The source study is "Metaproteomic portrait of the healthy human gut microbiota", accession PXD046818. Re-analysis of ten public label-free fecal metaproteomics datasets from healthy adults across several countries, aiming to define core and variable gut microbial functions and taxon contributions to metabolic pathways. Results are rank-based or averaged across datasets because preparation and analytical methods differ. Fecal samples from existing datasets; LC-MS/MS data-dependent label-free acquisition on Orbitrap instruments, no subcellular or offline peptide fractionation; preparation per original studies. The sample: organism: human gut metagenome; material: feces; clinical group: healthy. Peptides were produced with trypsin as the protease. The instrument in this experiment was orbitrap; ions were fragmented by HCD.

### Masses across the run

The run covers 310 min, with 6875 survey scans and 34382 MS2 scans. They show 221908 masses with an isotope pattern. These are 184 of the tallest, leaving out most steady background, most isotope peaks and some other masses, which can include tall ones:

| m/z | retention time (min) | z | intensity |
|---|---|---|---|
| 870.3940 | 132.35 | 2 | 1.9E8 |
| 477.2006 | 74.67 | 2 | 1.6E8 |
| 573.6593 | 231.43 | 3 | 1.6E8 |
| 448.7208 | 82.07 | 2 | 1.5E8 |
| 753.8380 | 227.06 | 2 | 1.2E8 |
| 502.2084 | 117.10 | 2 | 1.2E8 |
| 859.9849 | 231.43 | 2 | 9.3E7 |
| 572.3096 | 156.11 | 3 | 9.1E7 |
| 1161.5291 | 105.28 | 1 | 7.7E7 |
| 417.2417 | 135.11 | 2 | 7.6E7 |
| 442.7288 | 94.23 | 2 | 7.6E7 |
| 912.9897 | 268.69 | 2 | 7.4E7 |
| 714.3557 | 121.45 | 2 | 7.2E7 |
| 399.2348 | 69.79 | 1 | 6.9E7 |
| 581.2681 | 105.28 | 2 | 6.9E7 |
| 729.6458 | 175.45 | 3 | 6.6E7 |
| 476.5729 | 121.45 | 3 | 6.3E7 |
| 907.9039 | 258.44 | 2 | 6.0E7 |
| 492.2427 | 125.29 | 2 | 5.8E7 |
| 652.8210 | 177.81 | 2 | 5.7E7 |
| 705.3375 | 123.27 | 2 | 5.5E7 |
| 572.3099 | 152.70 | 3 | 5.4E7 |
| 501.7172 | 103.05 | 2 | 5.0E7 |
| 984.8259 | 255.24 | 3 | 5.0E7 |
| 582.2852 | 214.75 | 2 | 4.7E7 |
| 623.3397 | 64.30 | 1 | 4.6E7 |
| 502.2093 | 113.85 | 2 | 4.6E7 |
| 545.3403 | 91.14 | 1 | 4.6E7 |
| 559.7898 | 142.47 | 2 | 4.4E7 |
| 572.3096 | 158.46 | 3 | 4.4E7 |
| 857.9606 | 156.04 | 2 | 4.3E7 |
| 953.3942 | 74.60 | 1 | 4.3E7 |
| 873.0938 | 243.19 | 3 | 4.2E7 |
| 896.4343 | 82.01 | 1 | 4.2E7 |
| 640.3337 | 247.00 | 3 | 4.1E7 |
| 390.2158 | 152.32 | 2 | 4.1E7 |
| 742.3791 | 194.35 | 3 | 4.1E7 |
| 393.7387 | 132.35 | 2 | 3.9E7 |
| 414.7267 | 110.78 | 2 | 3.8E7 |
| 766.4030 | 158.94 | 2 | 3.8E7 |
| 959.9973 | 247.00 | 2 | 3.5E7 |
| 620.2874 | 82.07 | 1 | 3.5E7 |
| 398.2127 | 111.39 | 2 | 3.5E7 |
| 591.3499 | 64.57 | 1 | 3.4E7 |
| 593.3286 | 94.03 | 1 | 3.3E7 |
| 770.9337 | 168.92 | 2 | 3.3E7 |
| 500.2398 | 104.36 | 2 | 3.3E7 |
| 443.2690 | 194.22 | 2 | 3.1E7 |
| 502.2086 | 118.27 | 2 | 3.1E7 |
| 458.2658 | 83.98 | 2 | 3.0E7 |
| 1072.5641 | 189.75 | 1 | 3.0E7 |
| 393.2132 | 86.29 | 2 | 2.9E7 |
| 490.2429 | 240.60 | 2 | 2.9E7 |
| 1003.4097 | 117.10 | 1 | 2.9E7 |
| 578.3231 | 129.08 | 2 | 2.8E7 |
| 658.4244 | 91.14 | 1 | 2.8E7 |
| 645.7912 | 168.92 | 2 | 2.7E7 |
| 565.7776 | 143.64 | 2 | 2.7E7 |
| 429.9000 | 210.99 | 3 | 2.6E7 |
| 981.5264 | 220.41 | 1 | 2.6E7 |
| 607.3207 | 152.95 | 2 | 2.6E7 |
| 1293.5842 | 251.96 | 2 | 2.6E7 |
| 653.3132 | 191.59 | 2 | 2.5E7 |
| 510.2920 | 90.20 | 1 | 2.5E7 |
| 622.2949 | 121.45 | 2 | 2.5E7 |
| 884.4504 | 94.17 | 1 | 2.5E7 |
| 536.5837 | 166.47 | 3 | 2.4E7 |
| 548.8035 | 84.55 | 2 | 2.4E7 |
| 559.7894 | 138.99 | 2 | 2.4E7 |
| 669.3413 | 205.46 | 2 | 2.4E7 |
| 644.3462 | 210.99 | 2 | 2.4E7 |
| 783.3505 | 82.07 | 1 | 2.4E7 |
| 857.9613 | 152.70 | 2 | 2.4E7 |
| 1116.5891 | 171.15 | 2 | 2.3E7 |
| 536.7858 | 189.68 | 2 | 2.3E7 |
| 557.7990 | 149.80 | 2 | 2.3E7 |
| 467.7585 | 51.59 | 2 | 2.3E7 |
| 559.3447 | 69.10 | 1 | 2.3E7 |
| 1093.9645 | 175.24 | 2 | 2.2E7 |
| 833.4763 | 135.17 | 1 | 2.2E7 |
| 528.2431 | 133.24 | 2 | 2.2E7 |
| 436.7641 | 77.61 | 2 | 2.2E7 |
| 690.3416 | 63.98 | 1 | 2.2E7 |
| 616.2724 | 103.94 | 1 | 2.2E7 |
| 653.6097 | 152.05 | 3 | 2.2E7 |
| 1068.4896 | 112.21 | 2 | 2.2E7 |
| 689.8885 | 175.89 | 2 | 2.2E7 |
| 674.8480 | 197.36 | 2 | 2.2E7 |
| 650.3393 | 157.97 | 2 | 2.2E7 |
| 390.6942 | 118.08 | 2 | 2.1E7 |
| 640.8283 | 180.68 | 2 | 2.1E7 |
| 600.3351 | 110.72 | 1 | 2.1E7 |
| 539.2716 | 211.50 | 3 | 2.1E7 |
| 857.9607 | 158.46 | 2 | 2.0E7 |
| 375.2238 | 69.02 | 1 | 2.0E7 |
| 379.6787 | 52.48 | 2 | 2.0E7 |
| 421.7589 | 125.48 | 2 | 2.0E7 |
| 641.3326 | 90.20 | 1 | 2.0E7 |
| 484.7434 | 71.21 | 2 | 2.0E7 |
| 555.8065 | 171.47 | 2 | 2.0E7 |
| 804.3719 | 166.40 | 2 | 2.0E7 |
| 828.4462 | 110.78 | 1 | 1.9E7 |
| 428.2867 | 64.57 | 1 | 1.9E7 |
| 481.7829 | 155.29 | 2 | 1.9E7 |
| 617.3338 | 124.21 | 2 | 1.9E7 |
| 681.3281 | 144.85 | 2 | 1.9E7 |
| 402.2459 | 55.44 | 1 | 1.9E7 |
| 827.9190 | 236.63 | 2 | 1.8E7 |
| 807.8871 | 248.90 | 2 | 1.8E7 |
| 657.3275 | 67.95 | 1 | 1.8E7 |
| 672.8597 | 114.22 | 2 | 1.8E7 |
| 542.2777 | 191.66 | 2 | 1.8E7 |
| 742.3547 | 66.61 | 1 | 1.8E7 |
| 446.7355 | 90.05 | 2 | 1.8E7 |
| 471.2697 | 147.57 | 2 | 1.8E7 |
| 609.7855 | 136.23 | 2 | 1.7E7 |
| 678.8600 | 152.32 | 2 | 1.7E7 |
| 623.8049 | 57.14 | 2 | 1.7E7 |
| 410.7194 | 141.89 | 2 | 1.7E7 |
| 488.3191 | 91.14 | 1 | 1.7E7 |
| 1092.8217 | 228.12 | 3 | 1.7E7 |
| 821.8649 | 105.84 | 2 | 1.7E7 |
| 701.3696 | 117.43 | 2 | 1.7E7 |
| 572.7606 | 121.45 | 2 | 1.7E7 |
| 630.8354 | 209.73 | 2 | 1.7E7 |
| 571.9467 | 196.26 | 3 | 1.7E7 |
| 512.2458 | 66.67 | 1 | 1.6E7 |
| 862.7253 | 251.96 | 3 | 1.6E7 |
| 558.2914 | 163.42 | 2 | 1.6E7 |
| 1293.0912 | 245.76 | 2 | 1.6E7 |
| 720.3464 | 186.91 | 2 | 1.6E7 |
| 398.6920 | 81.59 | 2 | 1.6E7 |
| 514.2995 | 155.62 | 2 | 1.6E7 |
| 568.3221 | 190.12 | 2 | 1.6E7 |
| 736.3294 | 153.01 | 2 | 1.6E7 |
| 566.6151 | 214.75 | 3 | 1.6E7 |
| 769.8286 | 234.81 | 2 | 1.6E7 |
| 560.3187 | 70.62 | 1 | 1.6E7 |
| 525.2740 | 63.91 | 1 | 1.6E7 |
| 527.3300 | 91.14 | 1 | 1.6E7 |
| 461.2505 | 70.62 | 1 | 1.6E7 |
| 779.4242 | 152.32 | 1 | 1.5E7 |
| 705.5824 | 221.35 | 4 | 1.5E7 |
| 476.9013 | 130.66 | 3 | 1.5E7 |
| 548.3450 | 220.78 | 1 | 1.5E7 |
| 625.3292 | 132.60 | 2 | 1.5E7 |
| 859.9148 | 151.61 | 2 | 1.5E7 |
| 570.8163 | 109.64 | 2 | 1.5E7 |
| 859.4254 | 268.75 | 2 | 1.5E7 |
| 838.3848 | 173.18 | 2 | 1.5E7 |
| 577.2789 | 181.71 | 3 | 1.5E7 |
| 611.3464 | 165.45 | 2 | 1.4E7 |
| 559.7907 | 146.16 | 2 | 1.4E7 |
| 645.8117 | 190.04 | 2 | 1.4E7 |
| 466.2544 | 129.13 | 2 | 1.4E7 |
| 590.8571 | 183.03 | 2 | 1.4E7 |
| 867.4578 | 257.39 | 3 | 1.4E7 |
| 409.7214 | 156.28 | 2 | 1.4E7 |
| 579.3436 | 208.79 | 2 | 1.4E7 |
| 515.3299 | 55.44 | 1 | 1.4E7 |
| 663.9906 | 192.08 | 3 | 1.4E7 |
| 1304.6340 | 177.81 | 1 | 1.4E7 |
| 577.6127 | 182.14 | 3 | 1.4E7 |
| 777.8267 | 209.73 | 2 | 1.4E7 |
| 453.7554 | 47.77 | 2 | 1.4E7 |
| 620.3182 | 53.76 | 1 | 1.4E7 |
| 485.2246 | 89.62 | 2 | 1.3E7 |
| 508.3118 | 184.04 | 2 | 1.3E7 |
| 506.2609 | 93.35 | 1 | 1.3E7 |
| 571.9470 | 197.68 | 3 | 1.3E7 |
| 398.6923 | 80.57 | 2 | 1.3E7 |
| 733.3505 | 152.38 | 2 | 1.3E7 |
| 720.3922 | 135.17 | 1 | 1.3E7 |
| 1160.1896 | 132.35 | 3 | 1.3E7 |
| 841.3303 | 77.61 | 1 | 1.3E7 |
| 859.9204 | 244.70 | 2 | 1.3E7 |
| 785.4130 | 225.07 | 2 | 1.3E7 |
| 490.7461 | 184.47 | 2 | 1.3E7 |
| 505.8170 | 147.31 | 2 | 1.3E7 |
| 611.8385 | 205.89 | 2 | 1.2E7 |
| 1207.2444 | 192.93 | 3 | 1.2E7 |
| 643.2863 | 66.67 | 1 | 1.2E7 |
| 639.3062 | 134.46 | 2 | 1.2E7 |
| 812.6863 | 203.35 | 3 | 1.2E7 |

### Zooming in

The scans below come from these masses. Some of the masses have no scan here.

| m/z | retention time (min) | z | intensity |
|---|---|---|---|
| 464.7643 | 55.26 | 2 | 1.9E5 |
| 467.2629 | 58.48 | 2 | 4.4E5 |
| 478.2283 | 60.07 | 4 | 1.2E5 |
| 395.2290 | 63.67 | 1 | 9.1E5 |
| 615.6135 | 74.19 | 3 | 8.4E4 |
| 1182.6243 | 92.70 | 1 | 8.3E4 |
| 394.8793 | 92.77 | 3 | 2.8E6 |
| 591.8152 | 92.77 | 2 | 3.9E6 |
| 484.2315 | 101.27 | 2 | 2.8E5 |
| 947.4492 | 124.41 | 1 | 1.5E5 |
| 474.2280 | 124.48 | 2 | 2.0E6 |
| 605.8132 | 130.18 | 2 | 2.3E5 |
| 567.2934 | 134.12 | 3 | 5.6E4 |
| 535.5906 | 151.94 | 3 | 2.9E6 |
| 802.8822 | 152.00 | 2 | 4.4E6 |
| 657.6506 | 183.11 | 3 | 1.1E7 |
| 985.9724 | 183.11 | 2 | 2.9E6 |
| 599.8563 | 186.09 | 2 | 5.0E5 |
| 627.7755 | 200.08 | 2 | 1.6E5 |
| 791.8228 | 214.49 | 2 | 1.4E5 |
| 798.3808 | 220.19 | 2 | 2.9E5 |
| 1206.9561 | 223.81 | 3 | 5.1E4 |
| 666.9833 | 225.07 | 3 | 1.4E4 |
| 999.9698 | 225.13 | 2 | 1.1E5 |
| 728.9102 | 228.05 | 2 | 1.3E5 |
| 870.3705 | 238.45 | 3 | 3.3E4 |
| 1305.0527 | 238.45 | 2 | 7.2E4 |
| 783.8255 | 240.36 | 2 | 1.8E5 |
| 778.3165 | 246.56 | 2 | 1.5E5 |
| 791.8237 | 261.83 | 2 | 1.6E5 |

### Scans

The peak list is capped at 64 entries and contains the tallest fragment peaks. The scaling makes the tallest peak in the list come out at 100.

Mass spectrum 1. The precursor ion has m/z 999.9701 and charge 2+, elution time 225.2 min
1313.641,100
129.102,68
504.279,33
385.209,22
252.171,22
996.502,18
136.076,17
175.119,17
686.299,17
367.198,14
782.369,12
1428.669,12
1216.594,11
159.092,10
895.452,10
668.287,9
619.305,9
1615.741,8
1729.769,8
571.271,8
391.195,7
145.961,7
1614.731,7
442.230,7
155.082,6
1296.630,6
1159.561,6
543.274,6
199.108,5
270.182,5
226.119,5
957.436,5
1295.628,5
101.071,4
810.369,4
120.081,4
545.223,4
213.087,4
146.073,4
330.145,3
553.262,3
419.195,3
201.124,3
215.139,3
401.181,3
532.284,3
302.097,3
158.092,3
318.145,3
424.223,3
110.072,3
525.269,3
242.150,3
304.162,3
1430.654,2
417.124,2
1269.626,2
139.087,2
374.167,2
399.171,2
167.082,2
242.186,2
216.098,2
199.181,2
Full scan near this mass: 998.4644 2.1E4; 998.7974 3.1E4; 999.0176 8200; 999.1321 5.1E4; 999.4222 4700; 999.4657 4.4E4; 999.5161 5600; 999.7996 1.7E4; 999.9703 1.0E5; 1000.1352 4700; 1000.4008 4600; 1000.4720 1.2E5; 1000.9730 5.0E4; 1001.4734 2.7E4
What it could be:
- [Formyl]-LKDGEDPGYTLYDLSER (strong)
Fragment annotation: {"175.119": "y1", "304.162": "y2", "391.195": "y3", "504.279": "y4", "619.305": "y5", "782.369": "y6", "895.452": "y7", "996.502": "y8", "1159.561": "y9", "1216.594": "y10", "1313.641": "y11", "1428.669": "y12", "1614.731": "y14", "1729.769": "y15", "270.182": "b2", "385.209": "b3", "442.230": "b4", "571.271": "b5", "686.299": "b6", "158.092": "y1-NH3", "374.167": "y3-NH3", "1295.628": "y11-H2O", "252.171": "b2-H2O", "367.198": "b3-H2O", "424.223": "b4-H2O", "553.262": "b5-H2O", "668.287": "b6-H2O", "242.186": "a2", "155.082": "int PG", "201.124": "int LS", "213.087": "int DP", "215.139": "int TL", "302.097": "int DGE", "318.145": "int PGY", "417.124": "int DGED", "419.195": "int PGYT", "136.076": "imm(Y)", "1296.630": "y11-H2O 13C", "1615.741": "y14 13C"}

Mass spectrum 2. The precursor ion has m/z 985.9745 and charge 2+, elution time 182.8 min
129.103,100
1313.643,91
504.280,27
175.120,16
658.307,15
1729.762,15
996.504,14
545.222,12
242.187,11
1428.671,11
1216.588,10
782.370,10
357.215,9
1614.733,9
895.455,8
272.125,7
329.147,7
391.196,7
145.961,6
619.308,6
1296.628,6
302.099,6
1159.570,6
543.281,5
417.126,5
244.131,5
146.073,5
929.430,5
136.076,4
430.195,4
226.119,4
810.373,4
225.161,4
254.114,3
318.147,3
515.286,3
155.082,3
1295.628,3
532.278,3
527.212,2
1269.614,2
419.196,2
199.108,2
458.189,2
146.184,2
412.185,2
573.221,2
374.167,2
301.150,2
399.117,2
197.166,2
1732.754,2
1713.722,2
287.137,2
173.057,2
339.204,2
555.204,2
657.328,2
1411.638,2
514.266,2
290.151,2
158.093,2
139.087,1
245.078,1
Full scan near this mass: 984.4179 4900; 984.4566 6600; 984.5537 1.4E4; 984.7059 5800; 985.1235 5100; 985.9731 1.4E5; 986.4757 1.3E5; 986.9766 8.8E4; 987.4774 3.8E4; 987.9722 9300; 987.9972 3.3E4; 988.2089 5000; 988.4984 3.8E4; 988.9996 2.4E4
Against scan 1, the neutral mass is about 27.99 Da lighter. Recurring here: that scan's y7, y8, y9, y10, y11, y12, y14 and y15. Shifted by that mass: scan 1's b2 to 242.187, b3 to 357.215, b5 to 543.281, b6 to 658.307.
What it could be:
- LKDGEDPGYTLYDLSER (very strong)
Fragment annotation: {"175.120": "y1", "391.196": "y3", "504.280": "y4", "619.308": "y5", "782.370": "y6", "895.455": "y7", "996.504": "y8", "1159.570": "y9", "1216.588": "y10", "1313.643": "y11", "657.328": "y11^2", "1428.671": "y12", "1614.733": "y14", "1729.762": "y15", "929.430": "y16^2", "242.187": "b2", "357.215": "b3", "543.281": "b5", "658.307": "b6", "158.093": "y1-NH3", "287.137": "y2-NH3", "374.167": "y3-NH3", "1295.628": "y11-H2O", "1296.628": "y11-NH3", "1411.638": "y12-NH3", "225.161": "b2-NH3", "339.204": "b3-H2O", "515.286": "a5", "155.082": "int PG", "173.057": "int DG", "244.131": "int KD", "245.078": "int ED", "301.150": "int KDG", "302.099": "int DGE", "318.147": "int PGY", "417.126": "int DGED", "419.196": "int PGYT", "430.195": "int KDGE", "532.278": "int PGYTL", "136.076": "imm(Y)"}

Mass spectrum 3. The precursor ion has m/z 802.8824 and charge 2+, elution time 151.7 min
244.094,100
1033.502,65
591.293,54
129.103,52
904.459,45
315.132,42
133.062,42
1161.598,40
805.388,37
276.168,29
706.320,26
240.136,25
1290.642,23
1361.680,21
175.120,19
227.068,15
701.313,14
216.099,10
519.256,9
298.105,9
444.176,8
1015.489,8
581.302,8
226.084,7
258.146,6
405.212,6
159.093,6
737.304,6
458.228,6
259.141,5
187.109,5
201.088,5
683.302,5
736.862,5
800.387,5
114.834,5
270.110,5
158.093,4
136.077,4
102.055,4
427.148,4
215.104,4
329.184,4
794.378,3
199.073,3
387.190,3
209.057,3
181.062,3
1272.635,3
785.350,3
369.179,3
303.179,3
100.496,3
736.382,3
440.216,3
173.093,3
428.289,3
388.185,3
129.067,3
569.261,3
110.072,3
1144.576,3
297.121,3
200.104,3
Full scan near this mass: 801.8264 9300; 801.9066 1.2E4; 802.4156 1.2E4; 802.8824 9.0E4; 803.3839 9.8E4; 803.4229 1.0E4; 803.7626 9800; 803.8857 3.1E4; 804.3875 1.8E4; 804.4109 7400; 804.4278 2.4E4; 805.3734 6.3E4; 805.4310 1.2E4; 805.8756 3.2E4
What it could be:
- DQAEKEVVDWETR (very strong)
Fragment annotation: {"175.120": "y1", "276.168": "y2", "405.212": "y3", "591.293": "y4", "706.320": "y5", "805.388": "y6", "904.459": "y7", "1033.502": "y8", "1161.598": "y9", "581.302": "y9^2", "1290.642": "y10", "1361.680": "y11", "244.094": "b2", "315.132": "b3", "444.176": "b4", "701.313": "b6", "800.387": "b7", "158.093": "y1-NH3", "259.141": "y2-NH3", "388.185": "y3-NH3", "1015.489": "y8-H2O", "1144.576": "y9-NH3", "1272.635": "y10-H2O", "736.862": "y12-NH3^2", "226.084": "b2-H2O", "227.068": "b2-NH3", "297.121": "b3-H2O", "298.105": "b3-NH3", "427.148": "b4-NH3", "683.302": "b6-H2O", "216.099": "a2", "794.378": "prec-NH3^2", "173.093": "int AE-CO", "187.109": "int VD-CO", "200.104": "int QA", "201.088": "int AE", "215.104": "int VD", "240.136": "int EK-H2O", "258.146": "int EK", "329.184": "int AEK", "369.179": "int EKE-H2O", "387.190": "int EKE", "458.228": "int AEKE", "102.055": "imm(E)", "159.093": "imm(W)"}

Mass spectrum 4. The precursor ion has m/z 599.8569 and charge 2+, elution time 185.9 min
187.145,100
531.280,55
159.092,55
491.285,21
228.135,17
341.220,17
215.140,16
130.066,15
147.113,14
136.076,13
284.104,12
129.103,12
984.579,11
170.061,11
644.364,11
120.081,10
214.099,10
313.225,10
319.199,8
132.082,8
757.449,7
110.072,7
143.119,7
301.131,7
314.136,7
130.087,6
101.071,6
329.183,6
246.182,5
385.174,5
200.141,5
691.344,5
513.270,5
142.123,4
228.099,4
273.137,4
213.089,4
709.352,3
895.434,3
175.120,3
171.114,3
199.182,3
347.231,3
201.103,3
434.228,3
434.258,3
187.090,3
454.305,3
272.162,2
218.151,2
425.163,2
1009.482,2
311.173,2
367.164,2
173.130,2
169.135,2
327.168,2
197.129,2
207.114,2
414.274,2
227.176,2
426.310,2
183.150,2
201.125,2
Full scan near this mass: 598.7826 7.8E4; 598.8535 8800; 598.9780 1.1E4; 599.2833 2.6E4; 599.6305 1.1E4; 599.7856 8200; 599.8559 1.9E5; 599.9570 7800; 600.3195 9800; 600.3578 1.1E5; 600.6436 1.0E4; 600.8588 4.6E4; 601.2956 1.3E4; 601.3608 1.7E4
What it could be:
- TIGGIIIPDTAK (very strong)
Fragment annotation: {"147.113": "y1", "218.151": "y2", "319.199": "y3", "434.228": "y4", "531.280": "y5", "644.364": "y6", "757.449": "y7", "984.579": "y10", "215.140": "b2", "272.162": "b3", "329.183": "b4", "129.103": "y1-H2O", "130.087": "y1-NH3", "200.141": "y2-H2O", "201.125": "y2-NH3", "513.270": "y5-H2O", "197.129": "b2-H2O", "311.173": "b4-H2O", "187.145": "a2", "143.119": "int IG-CO", "171.114": "int IG", "199.182": "int II-CO", "213.089": "int PD", "227.176": "int II", "228.135": "int IGG", "314.136": "int PDT", "341.220": "int IGGI", "385.174": "int PDTA"}

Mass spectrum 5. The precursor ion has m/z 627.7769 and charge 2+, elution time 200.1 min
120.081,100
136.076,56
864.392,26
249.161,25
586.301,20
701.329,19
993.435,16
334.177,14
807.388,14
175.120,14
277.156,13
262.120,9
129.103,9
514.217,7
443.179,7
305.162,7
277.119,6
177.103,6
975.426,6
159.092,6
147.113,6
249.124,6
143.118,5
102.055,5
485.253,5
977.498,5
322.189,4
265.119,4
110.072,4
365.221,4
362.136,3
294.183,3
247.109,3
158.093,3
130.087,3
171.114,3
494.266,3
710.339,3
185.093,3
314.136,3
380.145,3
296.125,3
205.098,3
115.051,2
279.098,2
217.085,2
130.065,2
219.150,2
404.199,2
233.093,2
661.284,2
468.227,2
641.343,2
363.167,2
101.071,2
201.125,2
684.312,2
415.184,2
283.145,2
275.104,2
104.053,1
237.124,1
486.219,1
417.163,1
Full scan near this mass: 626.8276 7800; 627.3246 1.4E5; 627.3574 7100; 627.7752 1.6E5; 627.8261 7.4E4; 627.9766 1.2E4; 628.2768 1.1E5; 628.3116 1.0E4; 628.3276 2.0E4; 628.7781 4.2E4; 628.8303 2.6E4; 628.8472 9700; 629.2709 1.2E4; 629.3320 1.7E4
What it could be: unknown
A peptide near this m/z would explain some peaks: YLGLPSEEAFK, charge 2, m/z 627.33; its peaks: y1 147.113, b2 277.156, y2 294.183, b3 334.177, y3 365.221, y6 710.339, y7 807.388, y9 977.498

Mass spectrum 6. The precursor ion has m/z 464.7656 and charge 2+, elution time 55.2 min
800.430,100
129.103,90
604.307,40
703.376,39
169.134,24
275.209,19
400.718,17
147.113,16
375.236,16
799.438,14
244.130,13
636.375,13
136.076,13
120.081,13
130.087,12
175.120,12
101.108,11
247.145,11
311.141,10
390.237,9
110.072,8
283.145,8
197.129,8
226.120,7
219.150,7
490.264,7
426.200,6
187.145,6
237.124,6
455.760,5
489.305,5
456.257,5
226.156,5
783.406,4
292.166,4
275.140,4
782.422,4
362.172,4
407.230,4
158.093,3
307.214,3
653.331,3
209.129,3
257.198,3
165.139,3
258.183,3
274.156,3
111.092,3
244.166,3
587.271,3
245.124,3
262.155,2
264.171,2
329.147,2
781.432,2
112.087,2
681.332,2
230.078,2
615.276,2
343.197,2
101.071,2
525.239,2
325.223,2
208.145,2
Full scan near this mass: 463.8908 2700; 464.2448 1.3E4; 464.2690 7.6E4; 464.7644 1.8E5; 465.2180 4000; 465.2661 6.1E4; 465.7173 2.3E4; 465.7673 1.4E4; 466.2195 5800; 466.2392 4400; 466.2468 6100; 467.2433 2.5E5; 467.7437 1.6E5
What it could be:
- KPVNDLSR (very strong)
Fragment annotation: {"175.120": "y1", "262.155": "y2", "375.236": "y3", "490.264": "y4", "604.307": "y5", "703.376": "y6", "800.430": "y7", "400.718": "y7^2", "226.156": "b2", "325.223": "b3", "158.093": "y1-NH3", "245.124": "y2-NH3", "237.124": "y4-NH3^2", "782.422": "y7-H2O", "783.406": "y7-NH3", "208.145": "b2-H2O", "209.129": "b2-NH3", "307.214": "b3-H2O", "101.108": "a1", "455.760": "prec-H2O^2", "456.257": "prec-NH3^2", "169.134": "int PV-CO", "197.129": "int PV", "230.078": "int ND", "329.147": "int VND", "426.200": "int PVND", "112.087": "imm(R-NH3)"}

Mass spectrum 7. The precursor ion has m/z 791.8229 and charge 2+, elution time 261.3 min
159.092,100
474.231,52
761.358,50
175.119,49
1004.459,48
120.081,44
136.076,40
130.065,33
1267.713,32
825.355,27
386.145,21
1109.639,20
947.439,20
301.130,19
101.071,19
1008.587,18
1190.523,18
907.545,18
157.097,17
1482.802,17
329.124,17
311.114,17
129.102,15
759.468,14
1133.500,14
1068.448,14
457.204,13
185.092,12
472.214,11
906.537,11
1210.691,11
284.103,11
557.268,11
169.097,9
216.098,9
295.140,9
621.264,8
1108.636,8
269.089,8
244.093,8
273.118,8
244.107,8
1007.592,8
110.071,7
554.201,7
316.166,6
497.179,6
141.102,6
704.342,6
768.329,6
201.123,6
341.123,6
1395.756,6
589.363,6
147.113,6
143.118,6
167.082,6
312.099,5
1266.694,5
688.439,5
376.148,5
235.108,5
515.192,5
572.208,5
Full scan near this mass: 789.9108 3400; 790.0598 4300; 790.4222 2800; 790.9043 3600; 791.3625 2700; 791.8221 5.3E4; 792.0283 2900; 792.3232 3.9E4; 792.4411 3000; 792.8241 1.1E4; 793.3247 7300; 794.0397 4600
What it could be:
- [Formyl]-NWGEGWGFM[Oxidation]PSDR (strong)
Fragment annotation: {"175.119": "y1", "474.231": "y4", "621.264": "y5", "768.329": "y6", "825.355": "y7", "1068.448": "y9", "329.124": "b2", "386.145": "b3", "515.192": "b4", "572.208": "b5", "273.118": "y2-NH3", "457.204": "y4-NH3", "557.268": "y5-CH4SO", "761.358": "y7-CH4SO", "947.439": "y8-CH4SO", "1004.459": "y9-CH4SO", "1133.500": "y10-CH4SO", "1190.523": "y11-CH4SO", "311.114": "b2-H2O", "312.099": "b2-NH3", "497.179": "b4-H2O", "554.201": "b5-H2O", "301.130": "a2", "157.097": "int PS-CO", "167.082": "int PS-H2O", "185.092": "int PS", "244.093": "int GEG", "244.107": "int WG", "120.081": "imm(F)", "159.092": "imm(W)"}

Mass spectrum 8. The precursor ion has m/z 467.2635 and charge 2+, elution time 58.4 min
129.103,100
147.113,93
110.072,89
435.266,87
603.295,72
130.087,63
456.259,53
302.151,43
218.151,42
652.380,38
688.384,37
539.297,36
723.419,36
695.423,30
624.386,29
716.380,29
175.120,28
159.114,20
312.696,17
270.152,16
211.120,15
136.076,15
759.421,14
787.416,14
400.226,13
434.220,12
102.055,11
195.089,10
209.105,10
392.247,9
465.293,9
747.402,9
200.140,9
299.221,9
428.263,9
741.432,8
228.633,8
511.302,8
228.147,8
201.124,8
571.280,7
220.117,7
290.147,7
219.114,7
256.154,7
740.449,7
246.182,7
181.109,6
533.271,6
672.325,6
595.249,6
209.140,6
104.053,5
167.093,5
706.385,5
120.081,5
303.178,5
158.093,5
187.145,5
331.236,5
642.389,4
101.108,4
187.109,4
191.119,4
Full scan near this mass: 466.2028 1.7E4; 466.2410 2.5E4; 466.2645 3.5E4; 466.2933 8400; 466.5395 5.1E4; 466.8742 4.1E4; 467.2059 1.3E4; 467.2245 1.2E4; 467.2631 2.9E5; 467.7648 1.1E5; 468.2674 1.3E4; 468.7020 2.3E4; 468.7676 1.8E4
What it could be:
- ARVEM[Oxidation]LAK (very strong)
Fragment annotation: {"147.113": "y1", "218.151": "y2", "331.236": "y3", "706.385": "y6", "228.147": "b2", "456.259": "b4", "228.633": "b4^2", "603.295": "b5", "302.151": "b5^2", "716.380": "b6", "787.416": "b7", "129.103": "y1-H2O", "130.087": "y1-NH3", "200.140": "y2-H2O", "201.124": "y2-NH3", "642.389": "y6-CH4SO", "211.120": "b2-NH3", "220.117": "b4-NH3^2", "539.297": "b5-CH4SO", "652.380": "b6-CH4SO", "723.419": "b7-CH4SO", "299.221": "a3", "428.263": "a4", "688.384": "a6", "759.421": "a7", "435.266": "prec-CH4SO^2", "101.108": "imm(K)", "102.055": "imm(E)", "104.053": "imm(M)"}

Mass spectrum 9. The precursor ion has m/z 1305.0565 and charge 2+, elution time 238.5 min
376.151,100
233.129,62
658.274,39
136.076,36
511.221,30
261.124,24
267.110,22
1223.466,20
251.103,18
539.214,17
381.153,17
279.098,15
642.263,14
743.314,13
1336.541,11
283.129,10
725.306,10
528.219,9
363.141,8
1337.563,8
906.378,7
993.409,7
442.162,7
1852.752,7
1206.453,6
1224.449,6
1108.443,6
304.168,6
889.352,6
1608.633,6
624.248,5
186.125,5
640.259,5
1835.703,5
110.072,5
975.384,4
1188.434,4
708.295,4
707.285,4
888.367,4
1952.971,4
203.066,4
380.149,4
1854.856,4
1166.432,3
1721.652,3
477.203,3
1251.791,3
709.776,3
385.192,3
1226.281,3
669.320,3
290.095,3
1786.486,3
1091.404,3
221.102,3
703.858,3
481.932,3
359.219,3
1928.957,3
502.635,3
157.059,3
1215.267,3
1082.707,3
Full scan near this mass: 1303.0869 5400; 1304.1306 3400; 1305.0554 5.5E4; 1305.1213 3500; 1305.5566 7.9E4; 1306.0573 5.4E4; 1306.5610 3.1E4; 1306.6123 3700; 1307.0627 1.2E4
What it could be:
- EHNFNTYSDDISDSLNVPYDYT (very strong)
Fragment annotation: {"283.129": "y2", "658.274": "y5", "267.110": "b2", "381.153": "b3", "528.219": "b4", "642.263": "b5", "743.314": "b6", "906.378": "b7", "993.409": "b8", "1108.443": "b9", "1223.466": "b10", "1336.541": "b11", "1852.752": "b16", "380.149": "y3-H2O", "640.259": "y5-H2O", "363.141": "b3-H2O", "624.248": "b5-H2O", "725.306": "b6-H2O", "888.367": "b7-H2O", "889.352": "b7-NH3", "1091.404": "b9-NH3", "203.066": "int SD", "233.129": "int PY-CO", "251.103": "int YS", "261.124": "int PY", "279.098": "int YD", "376.151": "int PYD", "442.162": "int YDY", "539.214": "int PYDY", "110.072": "imm(H)", "136.076": "imm(Y)"}

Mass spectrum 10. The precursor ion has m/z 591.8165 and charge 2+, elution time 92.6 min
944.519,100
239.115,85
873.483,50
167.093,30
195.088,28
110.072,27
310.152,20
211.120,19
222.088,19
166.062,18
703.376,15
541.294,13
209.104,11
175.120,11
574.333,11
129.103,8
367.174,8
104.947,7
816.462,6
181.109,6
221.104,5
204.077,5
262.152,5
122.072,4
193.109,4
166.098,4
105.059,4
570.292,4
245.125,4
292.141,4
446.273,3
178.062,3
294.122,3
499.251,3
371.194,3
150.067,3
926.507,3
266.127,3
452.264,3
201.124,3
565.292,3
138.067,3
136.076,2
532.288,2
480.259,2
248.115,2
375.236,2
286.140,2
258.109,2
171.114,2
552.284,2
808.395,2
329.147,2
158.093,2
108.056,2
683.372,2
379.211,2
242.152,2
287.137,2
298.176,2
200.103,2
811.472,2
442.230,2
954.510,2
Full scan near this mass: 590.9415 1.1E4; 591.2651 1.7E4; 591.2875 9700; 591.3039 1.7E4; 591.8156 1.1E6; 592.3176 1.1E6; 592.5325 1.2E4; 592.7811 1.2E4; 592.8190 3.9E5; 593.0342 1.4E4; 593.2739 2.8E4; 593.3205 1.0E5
What it could be:
- THAGIEQAISR (very strong)
Fragment annotation: {"175.120": "y1", "262.152": "y2", "375.236": "y3", "446.273": "y4", "574.333": "y5", "703.376": "y6", "816.462": "y7", "873.483": "y8", "944.519": "y9", "541.294": "y10^2", "239.115": "b2", "310.152": "b3", "367.174": "b4", "480.259": "b5", "808.395": "b8", "158.093": "y1-NH3", "245.125": "y2-NH3", "926.507": "y9-H2O", "532.288": "y10-H2O^2", "221.104": "b2-H2O", "292.141": "b3-H2O", "211.120": "a2", "452.264": "a5", "171.114": "int GI", "181.109": "int HA-CO", "200.103": "int QA", "201.124": "int IS", "209.104": "int HA", "242.152": "int AGI", "258.109": "int EQ", "266.127": "int HAG", "329.147": "int EQA", "371.194": "int IEQ", "379.211": "int HAGI", "442.230": "int IEQA", "110.072": "imm(H)"}

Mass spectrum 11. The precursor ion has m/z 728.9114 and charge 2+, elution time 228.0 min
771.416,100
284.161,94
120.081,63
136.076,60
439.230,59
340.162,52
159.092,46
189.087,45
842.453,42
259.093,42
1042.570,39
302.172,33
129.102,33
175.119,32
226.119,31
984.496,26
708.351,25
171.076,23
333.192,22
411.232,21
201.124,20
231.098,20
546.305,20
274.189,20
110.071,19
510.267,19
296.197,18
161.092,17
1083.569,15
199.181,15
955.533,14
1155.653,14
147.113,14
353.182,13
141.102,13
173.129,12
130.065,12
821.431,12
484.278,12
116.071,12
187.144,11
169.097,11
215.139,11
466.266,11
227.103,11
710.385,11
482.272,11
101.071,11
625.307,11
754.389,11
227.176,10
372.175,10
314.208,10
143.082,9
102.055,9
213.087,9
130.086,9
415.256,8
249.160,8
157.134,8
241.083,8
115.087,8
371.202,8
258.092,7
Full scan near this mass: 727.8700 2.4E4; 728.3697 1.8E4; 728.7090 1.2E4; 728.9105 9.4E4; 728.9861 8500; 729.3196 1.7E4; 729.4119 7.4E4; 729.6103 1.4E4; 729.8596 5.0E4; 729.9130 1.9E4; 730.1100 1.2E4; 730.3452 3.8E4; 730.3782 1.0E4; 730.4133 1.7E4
What it could be:
- STILSLAPQNVWK (very strong)
Fragment annotation: {"147.113": "y1", "333.192": "y2", "546.305": "y4", "771.416": "y6", "842.453": "y7", "955.533": "y8", "1042.570": "y9", "1155.653": "y10", "189.087": "b2", "302.172": "b3", "415.256": "b4", "129.102": "y1-H2O", "130.086": "y1-NH3", "754.389": "y6-NH3", "171.076": "b2-H2O", "284.161": "b3-H2O", "484.278": "b5-H2O", "161.092": "a2", "296.197": "int ILS-H2O", "314.208": "int ILS", "340.162": "int PQN", "439.230": "int PQNV", "625.307": "int PQNVW", "101.071": "imm(Q)", "159.092": "imm(W)"}

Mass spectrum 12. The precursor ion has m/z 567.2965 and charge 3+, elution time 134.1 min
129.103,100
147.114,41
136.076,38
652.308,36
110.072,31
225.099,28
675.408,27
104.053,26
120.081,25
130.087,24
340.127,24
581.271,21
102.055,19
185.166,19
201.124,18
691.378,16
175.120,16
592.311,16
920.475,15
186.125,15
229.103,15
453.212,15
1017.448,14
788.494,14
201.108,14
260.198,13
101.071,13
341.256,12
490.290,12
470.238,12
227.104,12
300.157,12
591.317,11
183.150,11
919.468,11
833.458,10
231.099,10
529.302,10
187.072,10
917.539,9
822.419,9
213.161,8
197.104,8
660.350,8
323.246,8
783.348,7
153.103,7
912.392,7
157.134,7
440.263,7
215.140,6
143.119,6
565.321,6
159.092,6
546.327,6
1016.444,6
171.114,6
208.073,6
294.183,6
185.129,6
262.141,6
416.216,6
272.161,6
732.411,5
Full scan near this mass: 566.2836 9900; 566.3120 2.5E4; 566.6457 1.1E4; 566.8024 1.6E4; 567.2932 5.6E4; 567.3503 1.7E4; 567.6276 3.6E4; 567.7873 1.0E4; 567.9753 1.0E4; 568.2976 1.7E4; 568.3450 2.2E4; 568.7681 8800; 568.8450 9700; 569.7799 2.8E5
What it could be:
- SHDLQAMEIGKTELK (very strong)
Fragment annotation: {"147.114": "y1", "260.198": "y2", "490.290": "y4", "675.408": "y6", "788.494": "y7", "917.539": "y8", "225.099": "b2", "340.127": "b3", "453.212": "b4", "581.271": "b5", "652.308": "b6", "783.348": "b7", "912.392": "b8", "129.103": "y1-H2O", "130.087": "y1-NH3", "197.104": "a2", "300.157": "int EIG", "416.216": "int GKTE", "101.071": "imm(Q)", "102.055": "imm(E)", "104.053": "imm(M)", "110.072": "imm(H)"}

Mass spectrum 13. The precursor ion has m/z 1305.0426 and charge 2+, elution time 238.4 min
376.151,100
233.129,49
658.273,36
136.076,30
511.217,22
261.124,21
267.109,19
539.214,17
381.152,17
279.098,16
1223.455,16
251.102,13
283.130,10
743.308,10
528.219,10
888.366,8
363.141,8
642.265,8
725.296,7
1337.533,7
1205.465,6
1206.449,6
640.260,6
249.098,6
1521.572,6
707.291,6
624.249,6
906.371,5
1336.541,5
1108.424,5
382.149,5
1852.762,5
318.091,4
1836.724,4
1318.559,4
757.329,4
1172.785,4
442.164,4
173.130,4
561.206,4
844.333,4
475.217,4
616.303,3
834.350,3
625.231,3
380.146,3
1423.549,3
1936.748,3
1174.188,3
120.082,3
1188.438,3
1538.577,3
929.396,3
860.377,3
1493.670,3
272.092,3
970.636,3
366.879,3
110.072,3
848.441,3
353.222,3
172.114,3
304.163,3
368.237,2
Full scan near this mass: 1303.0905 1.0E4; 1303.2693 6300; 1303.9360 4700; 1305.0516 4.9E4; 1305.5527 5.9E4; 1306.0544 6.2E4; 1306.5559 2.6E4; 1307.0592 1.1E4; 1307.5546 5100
The same precursor as scan 9 and at about the same time. The peaks in common include that scan's b6, b7, b9, b10, b11, b16, y2 and y5.
What it could be:
- EHNFNTYSDDISDSLNVPYDYT (strong)
Fragment annotation: {"283.130": "y2", "658.273": "y5", "757.329": "y6", "267.109": "b2", "381.152": "b3", "528.219": "b4", "642.265": "b5", "743.308": "b6", "906.371": "b7", "1108.424": "b9", "1223.455": "b10", "1336.541": "b11", "1423.549": "b12", "1538.577": "b13", "1852.762": "b16", "380.146": "y3-H2O", "640.260": "y5-H2O", "249.098": "b2-H2O", "363.141": "b3-H2O", "624.249": "b5-H2O", "625.231": "b5-NH3", "725.296": "b6-H2O", "888.366": "b7-H2O", "1205.465": "b10-H2O", "1206.449": "b10-NH3", "1318.559": "b11-H2O", "1521.572": "b13-NH3", "233.129": "int PY-CO", "251.102": "int YS", "261.124": "int PY", "279.098": "int YD", "318.091": "int SDD", "376.151": "int PYD", "475.217": "int VPYD", "539.214": "int PYDY", "110.072": "imm(H)", "120.082": "imm(F)", "136.076": "imm(Y)", "1337.533": "b11 13C"}

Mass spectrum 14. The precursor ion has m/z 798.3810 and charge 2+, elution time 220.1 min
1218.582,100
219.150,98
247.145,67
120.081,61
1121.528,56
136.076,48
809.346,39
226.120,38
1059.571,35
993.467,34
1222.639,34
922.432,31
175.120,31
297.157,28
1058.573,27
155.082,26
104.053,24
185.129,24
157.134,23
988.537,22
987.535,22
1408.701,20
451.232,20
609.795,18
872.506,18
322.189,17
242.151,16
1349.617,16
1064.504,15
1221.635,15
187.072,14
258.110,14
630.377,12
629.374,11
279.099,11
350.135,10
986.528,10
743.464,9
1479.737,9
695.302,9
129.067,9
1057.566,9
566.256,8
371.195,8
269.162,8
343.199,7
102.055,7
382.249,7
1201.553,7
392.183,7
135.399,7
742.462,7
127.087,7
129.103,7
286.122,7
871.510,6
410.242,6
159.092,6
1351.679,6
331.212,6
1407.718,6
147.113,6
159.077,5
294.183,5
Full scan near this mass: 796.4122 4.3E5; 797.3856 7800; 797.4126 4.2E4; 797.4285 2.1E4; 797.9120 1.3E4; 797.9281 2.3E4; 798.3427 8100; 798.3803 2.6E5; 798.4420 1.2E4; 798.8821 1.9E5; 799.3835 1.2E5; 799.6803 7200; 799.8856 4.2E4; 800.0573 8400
What it could be:
- FVMPGAALNEDEFR (very strong)
Fragment annotation: {"175.120": "y1", "322.189": "y2", "451.232": "y3", "566.256": "y4", "695.302": "y5", "809.346": "y6", "922.432": "y7", "993.467": "y8", "1064.504": "y9", "1121.528": "y10", "1218.582": "y11", "609.795": "y11^2", "1349.617": "y12", "247.145": "b2", "1201.553": "y11-NH3", "219.150": "a2", "127.087": "int PG-CO", "129.067": "int GA", "155.082": "int PG", "157.134": "int AL-CO", "185.129": "int AL", "226.120": "int PGA", "286.122": "int MPG", "297.157": "int PGAA", "410.242": "int PGAAL", "102.055": "imm(E)", "104.053": "imm(M)", "120.081": "imm(F)"}

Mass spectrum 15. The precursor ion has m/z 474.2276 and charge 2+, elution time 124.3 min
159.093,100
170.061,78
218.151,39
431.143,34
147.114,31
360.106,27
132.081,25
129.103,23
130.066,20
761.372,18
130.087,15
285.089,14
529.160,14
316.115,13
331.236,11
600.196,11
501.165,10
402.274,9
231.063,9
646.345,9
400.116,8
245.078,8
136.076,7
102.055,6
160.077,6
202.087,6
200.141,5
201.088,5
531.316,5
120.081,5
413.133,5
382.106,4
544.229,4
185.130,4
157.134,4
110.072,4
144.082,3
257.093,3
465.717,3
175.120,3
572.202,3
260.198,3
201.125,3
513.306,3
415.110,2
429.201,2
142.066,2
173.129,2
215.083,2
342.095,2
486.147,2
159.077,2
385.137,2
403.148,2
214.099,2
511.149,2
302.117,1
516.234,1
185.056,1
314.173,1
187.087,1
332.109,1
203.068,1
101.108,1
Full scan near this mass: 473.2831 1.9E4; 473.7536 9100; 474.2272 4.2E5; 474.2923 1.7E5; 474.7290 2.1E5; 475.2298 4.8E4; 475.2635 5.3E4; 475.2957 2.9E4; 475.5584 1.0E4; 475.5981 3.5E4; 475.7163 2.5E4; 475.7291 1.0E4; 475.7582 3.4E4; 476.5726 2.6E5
What it could be:
- WDDEAIAK (very strong)
Fragment annotation: {"147.114": "y1", "218.151": "y2", "331.236": "y3", "402.274": "y4", "531.316": "y5", "646.345": "y6", "761.372": "y7", "302.117": "b2", "129.103": "y1-H2O", "130.087": "y1-NH3", "200.141": "y2-H2O", "201.125": "y2-NH3", "513.306": "y5-H2O", "465.717": "prec-NH3^2", "314.173": "int EAI", "316.115": "int DEA", "342.095": "int DDE-H2O", "360.106": "int DDE", "429.201": "int DEAI", "431.143": "int DDEA", "101.108": "imm(K)", "102.055": "imm(E)", "159.093": "imm(W)"}

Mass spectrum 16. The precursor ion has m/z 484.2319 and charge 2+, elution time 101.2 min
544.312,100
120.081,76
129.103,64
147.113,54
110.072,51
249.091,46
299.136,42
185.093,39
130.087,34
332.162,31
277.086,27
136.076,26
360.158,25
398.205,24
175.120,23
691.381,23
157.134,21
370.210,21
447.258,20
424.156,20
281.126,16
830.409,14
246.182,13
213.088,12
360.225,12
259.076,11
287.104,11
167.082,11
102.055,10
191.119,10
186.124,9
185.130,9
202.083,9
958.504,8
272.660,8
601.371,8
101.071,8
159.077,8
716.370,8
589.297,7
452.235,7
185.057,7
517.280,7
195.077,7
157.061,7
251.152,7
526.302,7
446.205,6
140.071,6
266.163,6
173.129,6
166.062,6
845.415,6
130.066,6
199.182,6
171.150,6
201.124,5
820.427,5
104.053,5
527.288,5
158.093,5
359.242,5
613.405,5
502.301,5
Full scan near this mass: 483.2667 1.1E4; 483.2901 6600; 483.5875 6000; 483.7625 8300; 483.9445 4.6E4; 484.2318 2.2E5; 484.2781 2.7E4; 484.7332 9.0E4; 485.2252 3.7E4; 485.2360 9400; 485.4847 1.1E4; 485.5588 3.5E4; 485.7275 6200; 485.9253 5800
What it could be:
- M[Oxidation]EFPSNVK (very strong)
Fragment annotation: {"147.113": "y1", "246.182": "y2", "360.225": "y3", "447.258": "y4", "544.312": "y5", "272.660": "y5^2", "691.381": "y6", "820.427": "y7", "277.086": "b2", "424.156": "b3", "129.103": "y1-H2O", "130.087": "y1-NH3", "526.302": "y5-H2O", "527.288": "y5-NH3", "213.088": "b2-CH4SO", "259.076": "b2-H2O", "360.158": "b3-CH4SO", "249.091": "a2", "452.235": "prec-CH4SO^2", "167.082": "int PS-H2O", "185.093": "int PS", "202.083": "int SN", "281.126": "int PSN-H2O", "299.136": "int PSN", "332.162": "int FPS", "398.205": "int PSNV", "446.205": "int FPSN", "102.055": "imm(E)", "104.053": "imm(M)", "120.081": "imm(F)"}

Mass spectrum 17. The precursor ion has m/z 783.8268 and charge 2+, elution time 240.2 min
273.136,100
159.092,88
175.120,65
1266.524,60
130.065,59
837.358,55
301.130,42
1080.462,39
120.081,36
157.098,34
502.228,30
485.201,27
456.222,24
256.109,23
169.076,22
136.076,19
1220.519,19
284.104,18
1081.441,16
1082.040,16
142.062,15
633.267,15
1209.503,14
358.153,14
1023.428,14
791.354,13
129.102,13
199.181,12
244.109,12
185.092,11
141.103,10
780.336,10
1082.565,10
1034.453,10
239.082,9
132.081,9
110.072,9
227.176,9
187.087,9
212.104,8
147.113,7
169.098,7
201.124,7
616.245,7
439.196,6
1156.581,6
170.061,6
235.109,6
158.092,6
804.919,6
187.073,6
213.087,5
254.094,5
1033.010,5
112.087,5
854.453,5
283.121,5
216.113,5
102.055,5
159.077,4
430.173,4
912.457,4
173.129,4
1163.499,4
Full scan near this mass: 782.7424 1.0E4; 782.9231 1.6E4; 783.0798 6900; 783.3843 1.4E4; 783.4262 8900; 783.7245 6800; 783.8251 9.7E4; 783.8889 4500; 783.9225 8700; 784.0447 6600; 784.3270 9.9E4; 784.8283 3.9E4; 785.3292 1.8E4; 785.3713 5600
What it could be:
- NWGEGWGFMPS[Formyl]DR (strong)
Fragment annotation: {"175.120": "y1", "502.228": "y4", "633.267": "y5", "780.336": "y6", "837.358": "y7", "1080.462": "y9", "1209.503": "y10", "1266.524": "y11", "301.130": "b2", "358.153": "b3", "158.092": "y1-NH3", "485.201": "y4-NH3", "616.245": "y5-NH3", "283.121": "b2-H2O", "284.104": "b2-NH3", "273.136": "a2", "159.077": "int GE-CO", "185.092": "int PS[Formyl]-CO", "187.073": "int GE", "213.087": "int PS[Formyl]", "216.113": "int WG-CO", "244.109": "int WG", "430.173": "int WGEG", "102.055": "imm(E)", "112.087": "imm(R-NH3)", "120.081": "imm(F)", "159.092": "imm(W)"}

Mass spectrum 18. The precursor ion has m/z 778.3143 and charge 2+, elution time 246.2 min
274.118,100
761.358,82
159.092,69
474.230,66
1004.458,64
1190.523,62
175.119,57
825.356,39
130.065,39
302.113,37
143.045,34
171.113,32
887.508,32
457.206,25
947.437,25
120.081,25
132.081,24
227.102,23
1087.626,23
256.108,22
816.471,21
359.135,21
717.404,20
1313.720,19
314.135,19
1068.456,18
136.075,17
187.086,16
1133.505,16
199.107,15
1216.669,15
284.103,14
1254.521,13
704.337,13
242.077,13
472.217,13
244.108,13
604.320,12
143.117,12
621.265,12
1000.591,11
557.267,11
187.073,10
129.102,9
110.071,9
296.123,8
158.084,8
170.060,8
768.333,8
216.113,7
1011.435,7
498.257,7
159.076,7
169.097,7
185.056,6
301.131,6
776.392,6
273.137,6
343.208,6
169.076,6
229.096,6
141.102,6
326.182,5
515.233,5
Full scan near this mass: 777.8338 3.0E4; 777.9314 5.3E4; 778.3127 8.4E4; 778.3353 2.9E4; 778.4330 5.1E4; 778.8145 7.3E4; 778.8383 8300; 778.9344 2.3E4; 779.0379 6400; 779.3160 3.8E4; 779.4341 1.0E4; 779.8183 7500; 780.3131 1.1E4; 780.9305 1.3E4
Relative to scan 7, the neutral mass is about 27.02 Da lighter. The peaks in common include that scan's y1, y4, y5, y6, y7 and y9. Shifted by that mass: scan 7's b2 to 302.113, b3 to 359.135.
What it could be:
- N[Deamidated]WGEGWGFM[Oxidation]PSDR (very strong)
Fragment annotation: {"175.119": "y1", "474.230": "y4", "621.265": "y5", "768.333": "y6", "825.356": "y7", "1011.435": "y8", "1068.456": "y9", "1254.521": "y11", "302.113": "b2", "359.135": "b3", "457.206": "y4-NH3", "557.267": "y5-CH4SO", "704.337": "y6-CH4SO", "761.358": "y7-CH4SO", "947.437": "y8-CH4SO", "1004.458": "y9-CH4SO", "1133.505": "y10-CH4SO", "1190.523": "y11-CH4SO", "284.103": "b2-H2O", "274.118": "a2", "301.131": "int GWG", "120.081": "imm(F)", "159.092": "imm(W)"}

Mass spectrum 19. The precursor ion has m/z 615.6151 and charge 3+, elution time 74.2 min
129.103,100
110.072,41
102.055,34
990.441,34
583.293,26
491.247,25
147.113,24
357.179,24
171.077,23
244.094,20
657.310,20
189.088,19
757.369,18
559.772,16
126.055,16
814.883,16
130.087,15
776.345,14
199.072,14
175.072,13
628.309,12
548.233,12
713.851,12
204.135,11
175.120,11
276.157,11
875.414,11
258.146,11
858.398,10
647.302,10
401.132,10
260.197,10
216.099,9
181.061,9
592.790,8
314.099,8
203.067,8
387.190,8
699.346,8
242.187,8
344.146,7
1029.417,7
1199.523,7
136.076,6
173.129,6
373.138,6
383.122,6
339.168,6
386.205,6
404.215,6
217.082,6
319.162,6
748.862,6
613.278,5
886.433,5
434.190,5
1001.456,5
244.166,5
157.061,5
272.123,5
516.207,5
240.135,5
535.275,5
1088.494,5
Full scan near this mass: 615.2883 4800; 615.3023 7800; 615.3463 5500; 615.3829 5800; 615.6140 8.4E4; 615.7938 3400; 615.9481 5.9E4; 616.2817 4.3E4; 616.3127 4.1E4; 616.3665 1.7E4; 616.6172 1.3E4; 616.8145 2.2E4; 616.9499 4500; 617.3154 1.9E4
What it could be:
- ESDSLEDRDVAHSQEK (very strong)
Fragment annotation: {"147.113": "y1", "276.157": "y2", "404.215": "y3", "491.247": "y4", "628.309": "y5", "699.346": "y6", "535.275": "y9^2", "592.790": "y10^2", "657.310": "y11^2", "713.851": "y12^2", "757.369": "y13^2", "814.883": "y14^2", "858.398": "y15^2", "217.082": "b2", "129.103": "y1-H2O", "130.087": "y1-NH3", "258.146": "y2-H2O", "386.205": "y3-H2O", "387.190": "y3-NH3", "748.862": "y13-NH3^2", "199.072": "b2-H2O", "314.099": "b3-H2O", "401.132": "b4-H2O", "1029.417": "b9-H2O", "1199.523": "b11-H2O", "776.345": "b14-H2O^2", "102.055": "a1", "189.088": "a2", "175.072": "int SD-CO", "203.067": "int SD", "216.099": "int SQ", "516.207": "int EDRD", "110.072": "imm(H)"}

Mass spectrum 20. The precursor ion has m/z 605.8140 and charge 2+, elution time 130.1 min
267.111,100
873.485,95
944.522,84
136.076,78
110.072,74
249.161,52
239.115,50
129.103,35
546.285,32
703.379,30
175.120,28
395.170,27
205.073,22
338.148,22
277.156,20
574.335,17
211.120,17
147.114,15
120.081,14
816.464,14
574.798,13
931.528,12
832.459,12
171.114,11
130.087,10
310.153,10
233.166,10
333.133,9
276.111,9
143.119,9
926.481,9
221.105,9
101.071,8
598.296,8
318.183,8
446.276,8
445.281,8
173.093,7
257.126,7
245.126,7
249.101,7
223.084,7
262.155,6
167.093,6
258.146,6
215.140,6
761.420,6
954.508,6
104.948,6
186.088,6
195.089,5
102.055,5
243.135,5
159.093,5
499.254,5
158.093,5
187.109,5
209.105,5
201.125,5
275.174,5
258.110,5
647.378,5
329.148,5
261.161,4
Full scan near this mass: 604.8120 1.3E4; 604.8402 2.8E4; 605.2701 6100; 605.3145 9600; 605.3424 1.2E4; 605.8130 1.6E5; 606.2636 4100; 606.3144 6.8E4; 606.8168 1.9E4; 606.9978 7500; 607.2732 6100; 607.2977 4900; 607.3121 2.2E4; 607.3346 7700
Compared with scan 10, the neutral mass is about 27.99 Da heavier. The peaks in common include that scan's y1, y2, y4, y5, y6, y7, y8 and y9. Moved by the same mass: scan 10's b2 to 267.111, b3 to 338.148, b4 to 395.170.
What it could be:
- [Formyl]-THAGIEQAISR (strong)
- T[Formyl]HAGIEQAISR (very weak)
Fragment annotation, assuming the first: {"175.120": "y1", "262.155": "y2", "446.276": "y4", "574.335": "y5", "703.379": "y6", "816.464": "y7", "873.485": "y8", "944.522": "y9", "267.111": "b2", "338.148": "b3", "395.170": "b4", "158.093": "y1-NH3", "245.126": "y2-NH3", "249.101": "b2-H2O", "102.055": "a1", "239.115": "a2", "310.153": "a3", "143.119": "int GI-CO", "171.114": "int GI", "201.125": "int IS", "209.105": "int HA", "215.140": "int IE-CO", "243.135": "int IE", "258.110": "int EQ", "329.148": "int EQA", "101.071": "imm(Q)", "110.072": "imm(H)"}

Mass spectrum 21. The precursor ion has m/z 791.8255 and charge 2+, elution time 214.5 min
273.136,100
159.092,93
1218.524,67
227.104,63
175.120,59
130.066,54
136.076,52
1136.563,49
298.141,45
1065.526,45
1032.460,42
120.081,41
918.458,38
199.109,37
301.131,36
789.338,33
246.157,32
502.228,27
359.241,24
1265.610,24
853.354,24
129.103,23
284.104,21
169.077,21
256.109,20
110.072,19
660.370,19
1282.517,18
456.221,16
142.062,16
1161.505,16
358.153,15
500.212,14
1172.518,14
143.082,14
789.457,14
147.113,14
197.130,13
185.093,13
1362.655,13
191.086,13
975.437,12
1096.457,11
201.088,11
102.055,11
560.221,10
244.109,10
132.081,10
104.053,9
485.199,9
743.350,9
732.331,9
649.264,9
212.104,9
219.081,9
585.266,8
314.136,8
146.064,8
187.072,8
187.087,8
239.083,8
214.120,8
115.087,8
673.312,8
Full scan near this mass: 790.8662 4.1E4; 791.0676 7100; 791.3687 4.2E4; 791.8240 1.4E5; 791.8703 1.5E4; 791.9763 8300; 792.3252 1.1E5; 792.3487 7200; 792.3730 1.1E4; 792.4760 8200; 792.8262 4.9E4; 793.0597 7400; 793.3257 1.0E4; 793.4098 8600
Relative to scan 17, the neutral mass is about 16.00 Da heavier. Shared peaks include scan 17's b2, b3, y1 and y4. Shifted by that mass: scan 17's y5 to 649.264, y7 to 853.354, y9 to 1096.457, y11 to 1282.517.
What it could be:
- NWGEGWGFM[Oxidation]PS[Formyl]DR (strong)
Fragment annotation: {"175.120": "y1", "502.228": "y4", "649.264": "y5", "853.354": "y7", "1096.457": "y9", "1282.517": "y11", "301.131": "b2", "358.153": "b3", "485.199": "y4-NH3", "585.266": "y5-CH4SO", "732.331": "y6-CH4SO", "975.437": "y8-CH4SO", "1032.460": "y9-CH4SO", "1161.505": "y10-CH4SO", "1218.524": "y11-CH4SO", "284.104": "b2-NH3", "273.136": "a2", "102.055": "imm(E)", "104.053": "imm(M)", "120.081": "imm(F)", "159.092": "imm(W)"}

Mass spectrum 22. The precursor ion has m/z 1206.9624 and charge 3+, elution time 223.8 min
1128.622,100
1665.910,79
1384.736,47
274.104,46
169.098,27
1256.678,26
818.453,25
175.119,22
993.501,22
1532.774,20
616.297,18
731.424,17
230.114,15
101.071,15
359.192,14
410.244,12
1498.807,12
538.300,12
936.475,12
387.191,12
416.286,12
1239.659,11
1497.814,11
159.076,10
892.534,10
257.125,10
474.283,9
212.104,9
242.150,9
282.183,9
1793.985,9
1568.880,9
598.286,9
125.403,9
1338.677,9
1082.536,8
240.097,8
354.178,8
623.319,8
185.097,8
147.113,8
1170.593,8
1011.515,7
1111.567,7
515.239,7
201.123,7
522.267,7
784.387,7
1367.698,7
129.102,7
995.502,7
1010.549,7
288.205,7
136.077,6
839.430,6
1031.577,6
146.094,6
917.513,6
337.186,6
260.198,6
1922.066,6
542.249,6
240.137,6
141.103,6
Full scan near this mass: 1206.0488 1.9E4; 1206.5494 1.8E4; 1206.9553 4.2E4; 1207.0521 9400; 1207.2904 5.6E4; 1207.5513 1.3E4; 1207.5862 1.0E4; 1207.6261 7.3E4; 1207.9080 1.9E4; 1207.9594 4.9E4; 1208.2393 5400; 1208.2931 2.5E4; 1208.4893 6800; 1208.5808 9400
What it could be:
- SADIQTPAPAANTSISATQQPAIQQPNVSGTVWIR (very strong)
Fragment annotation: {"175.119": "y1", "288.205": "y2", "474.283": "y3", "731.424": "y6", "818.453": "y7", "917.513": "y8", "1031.577": "y9", "1128.622": "y10", "1256.678": "y11", "1384.736": "y12", "1497.814": "y13", "1568.880": "y14", "1665.910": "y15", "1793.985": "y16", "159.076": "b2", "274.104": "b3", "387.191": "b4", "515.239": "b5", "616.297": "b6", "784.387": "b8", "1239.659": "y11-NH3", "1367.698": "y12-NH3", "598.286": "b6-H2O", "359.192": "a4", "141.103": "int PA-CO", "169.098": "int PA", "201.123": "int SI", "212.104": "int PN", "230.114": "int QT", "240.137": "int APA", "242.150": "int IQ", "257.125": "int QQ", "282.183": "int PAI", "337.186": "int PAPA", "354.178": "int QQP", "410.244": "int QPAI", "522.267": "int PAPAAN", "538.300": "int PAIQQ", "101.071": "imm(Q)", "1498.807": "y13 13C"}

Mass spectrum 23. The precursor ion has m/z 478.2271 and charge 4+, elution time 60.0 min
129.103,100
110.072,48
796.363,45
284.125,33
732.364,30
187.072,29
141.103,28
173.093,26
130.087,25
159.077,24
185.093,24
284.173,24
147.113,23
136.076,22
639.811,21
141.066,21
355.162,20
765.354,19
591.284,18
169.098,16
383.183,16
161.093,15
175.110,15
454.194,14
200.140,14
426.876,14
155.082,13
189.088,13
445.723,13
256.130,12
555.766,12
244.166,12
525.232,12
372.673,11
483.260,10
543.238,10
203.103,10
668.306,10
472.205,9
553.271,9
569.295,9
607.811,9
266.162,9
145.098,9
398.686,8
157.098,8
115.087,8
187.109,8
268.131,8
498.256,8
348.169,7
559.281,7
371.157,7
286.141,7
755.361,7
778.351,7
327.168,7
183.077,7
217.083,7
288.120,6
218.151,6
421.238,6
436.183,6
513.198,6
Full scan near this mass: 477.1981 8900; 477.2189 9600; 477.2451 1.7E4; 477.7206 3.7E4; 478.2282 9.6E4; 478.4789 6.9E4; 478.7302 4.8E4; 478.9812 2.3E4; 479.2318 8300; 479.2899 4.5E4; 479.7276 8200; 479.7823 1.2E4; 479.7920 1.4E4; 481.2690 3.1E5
What it could be:
- ADTTTAAPADAKPMM[Oxidation]HHK (weak)
- ADTTTAAPADAKPM[Oxidation]MHHK (very weak)
- ADTTTAAPADAKP[Oxidation]MMHHK (very weak)
Fragment annotation, assuming the first: {"147.113": "y1", "284.173": "y2", "796.363": "y6", "398.686": "y6^2", "498.256": "y8^2", "555.766": "y9^2", "591.284": "y10^2", "639.811": "y11^2", "426.876": "y11^3", "187.072": "b2", "288.120": "b3", "129.103": "y1-H2O", "130.087": "y1-NH3", "266.162": "y2-H2O", "732.364": "y6-CH4SO", "559.281": "y10-CH4SO^2", "607.811": "y11-CH4SO^2", "371.157": "b4-H2O", "472.205": "b5-H2O", "543.238": "b6-H2O", "159.077": "a2", "284.125": "int PAD", "355.162": "int APAD", "483.260": "int PADAK", "513.198": "int PMM[Oxidation]H", "110.072": "imm(H)"}

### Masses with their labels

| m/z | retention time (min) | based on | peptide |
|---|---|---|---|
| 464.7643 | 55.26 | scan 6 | KPVNDLSR |
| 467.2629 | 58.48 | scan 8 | ARVEM[Oxidation]LAK |
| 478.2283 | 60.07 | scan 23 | ADTTTAAPADAKPMM[Oxidation]HHK (site uncertain) |
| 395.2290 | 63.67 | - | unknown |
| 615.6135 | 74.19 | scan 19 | ESDSLEDRDVAHSQEK |
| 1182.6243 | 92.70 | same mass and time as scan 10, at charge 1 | THAGIEQAISR |
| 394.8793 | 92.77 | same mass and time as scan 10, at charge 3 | THAGIEQAISR |
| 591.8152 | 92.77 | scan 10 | THAGIEQAISR |
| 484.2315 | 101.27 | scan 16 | M[Oxidation]EFPSNVK |
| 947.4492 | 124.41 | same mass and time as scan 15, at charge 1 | WDDEAIAK |
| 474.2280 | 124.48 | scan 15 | WDDEAIAK |
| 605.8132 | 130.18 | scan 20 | [Formyl]-THAGIEQAISR (site uncertain) |
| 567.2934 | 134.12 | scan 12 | SHDLQAMEIGKTELK |
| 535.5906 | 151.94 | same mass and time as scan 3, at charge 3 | DQAEKEVVDWETR |
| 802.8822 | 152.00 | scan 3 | DQAEKEVVDWETR |
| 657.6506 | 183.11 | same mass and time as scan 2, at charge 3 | LKDGEDPGYTLYDLSER |
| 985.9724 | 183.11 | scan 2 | LKDGEDPGYTLYDLSER |
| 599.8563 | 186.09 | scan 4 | TIGGIIIPDTAK |
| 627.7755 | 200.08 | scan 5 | unknown |
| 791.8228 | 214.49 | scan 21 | NWGEGWGFM[Oxidation]PS[Formyl]DR |
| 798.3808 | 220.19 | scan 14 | FVMPGAALNEDEFR |
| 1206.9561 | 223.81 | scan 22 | SADIQTPAPAANTSISATQQPAIQQPNVSGTVWIR |
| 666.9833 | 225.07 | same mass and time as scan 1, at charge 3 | [Formyl]-LKDGEDPGYTLYDLSER |
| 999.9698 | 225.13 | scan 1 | [Formyl]-LKDGEDPGYTLYDLSER |
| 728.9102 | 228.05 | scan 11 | STILSLAPQNVWK |
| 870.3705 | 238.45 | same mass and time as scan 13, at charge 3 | EHNFNTYSDDISDSLNVPYDYT |
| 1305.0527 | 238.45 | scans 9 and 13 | EHNFNTYSDDISDSLNVPYDYT |
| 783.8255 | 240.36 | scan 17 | NWGEGWGFMPS[Formyl]DR |
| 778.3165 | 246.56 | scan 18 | N[Deamidated]WGEGWGFM[Oxidation]PSDR |
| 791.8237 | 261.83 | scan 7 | [Formyl]-NWGEGWGFM[Oxidation]PSDR |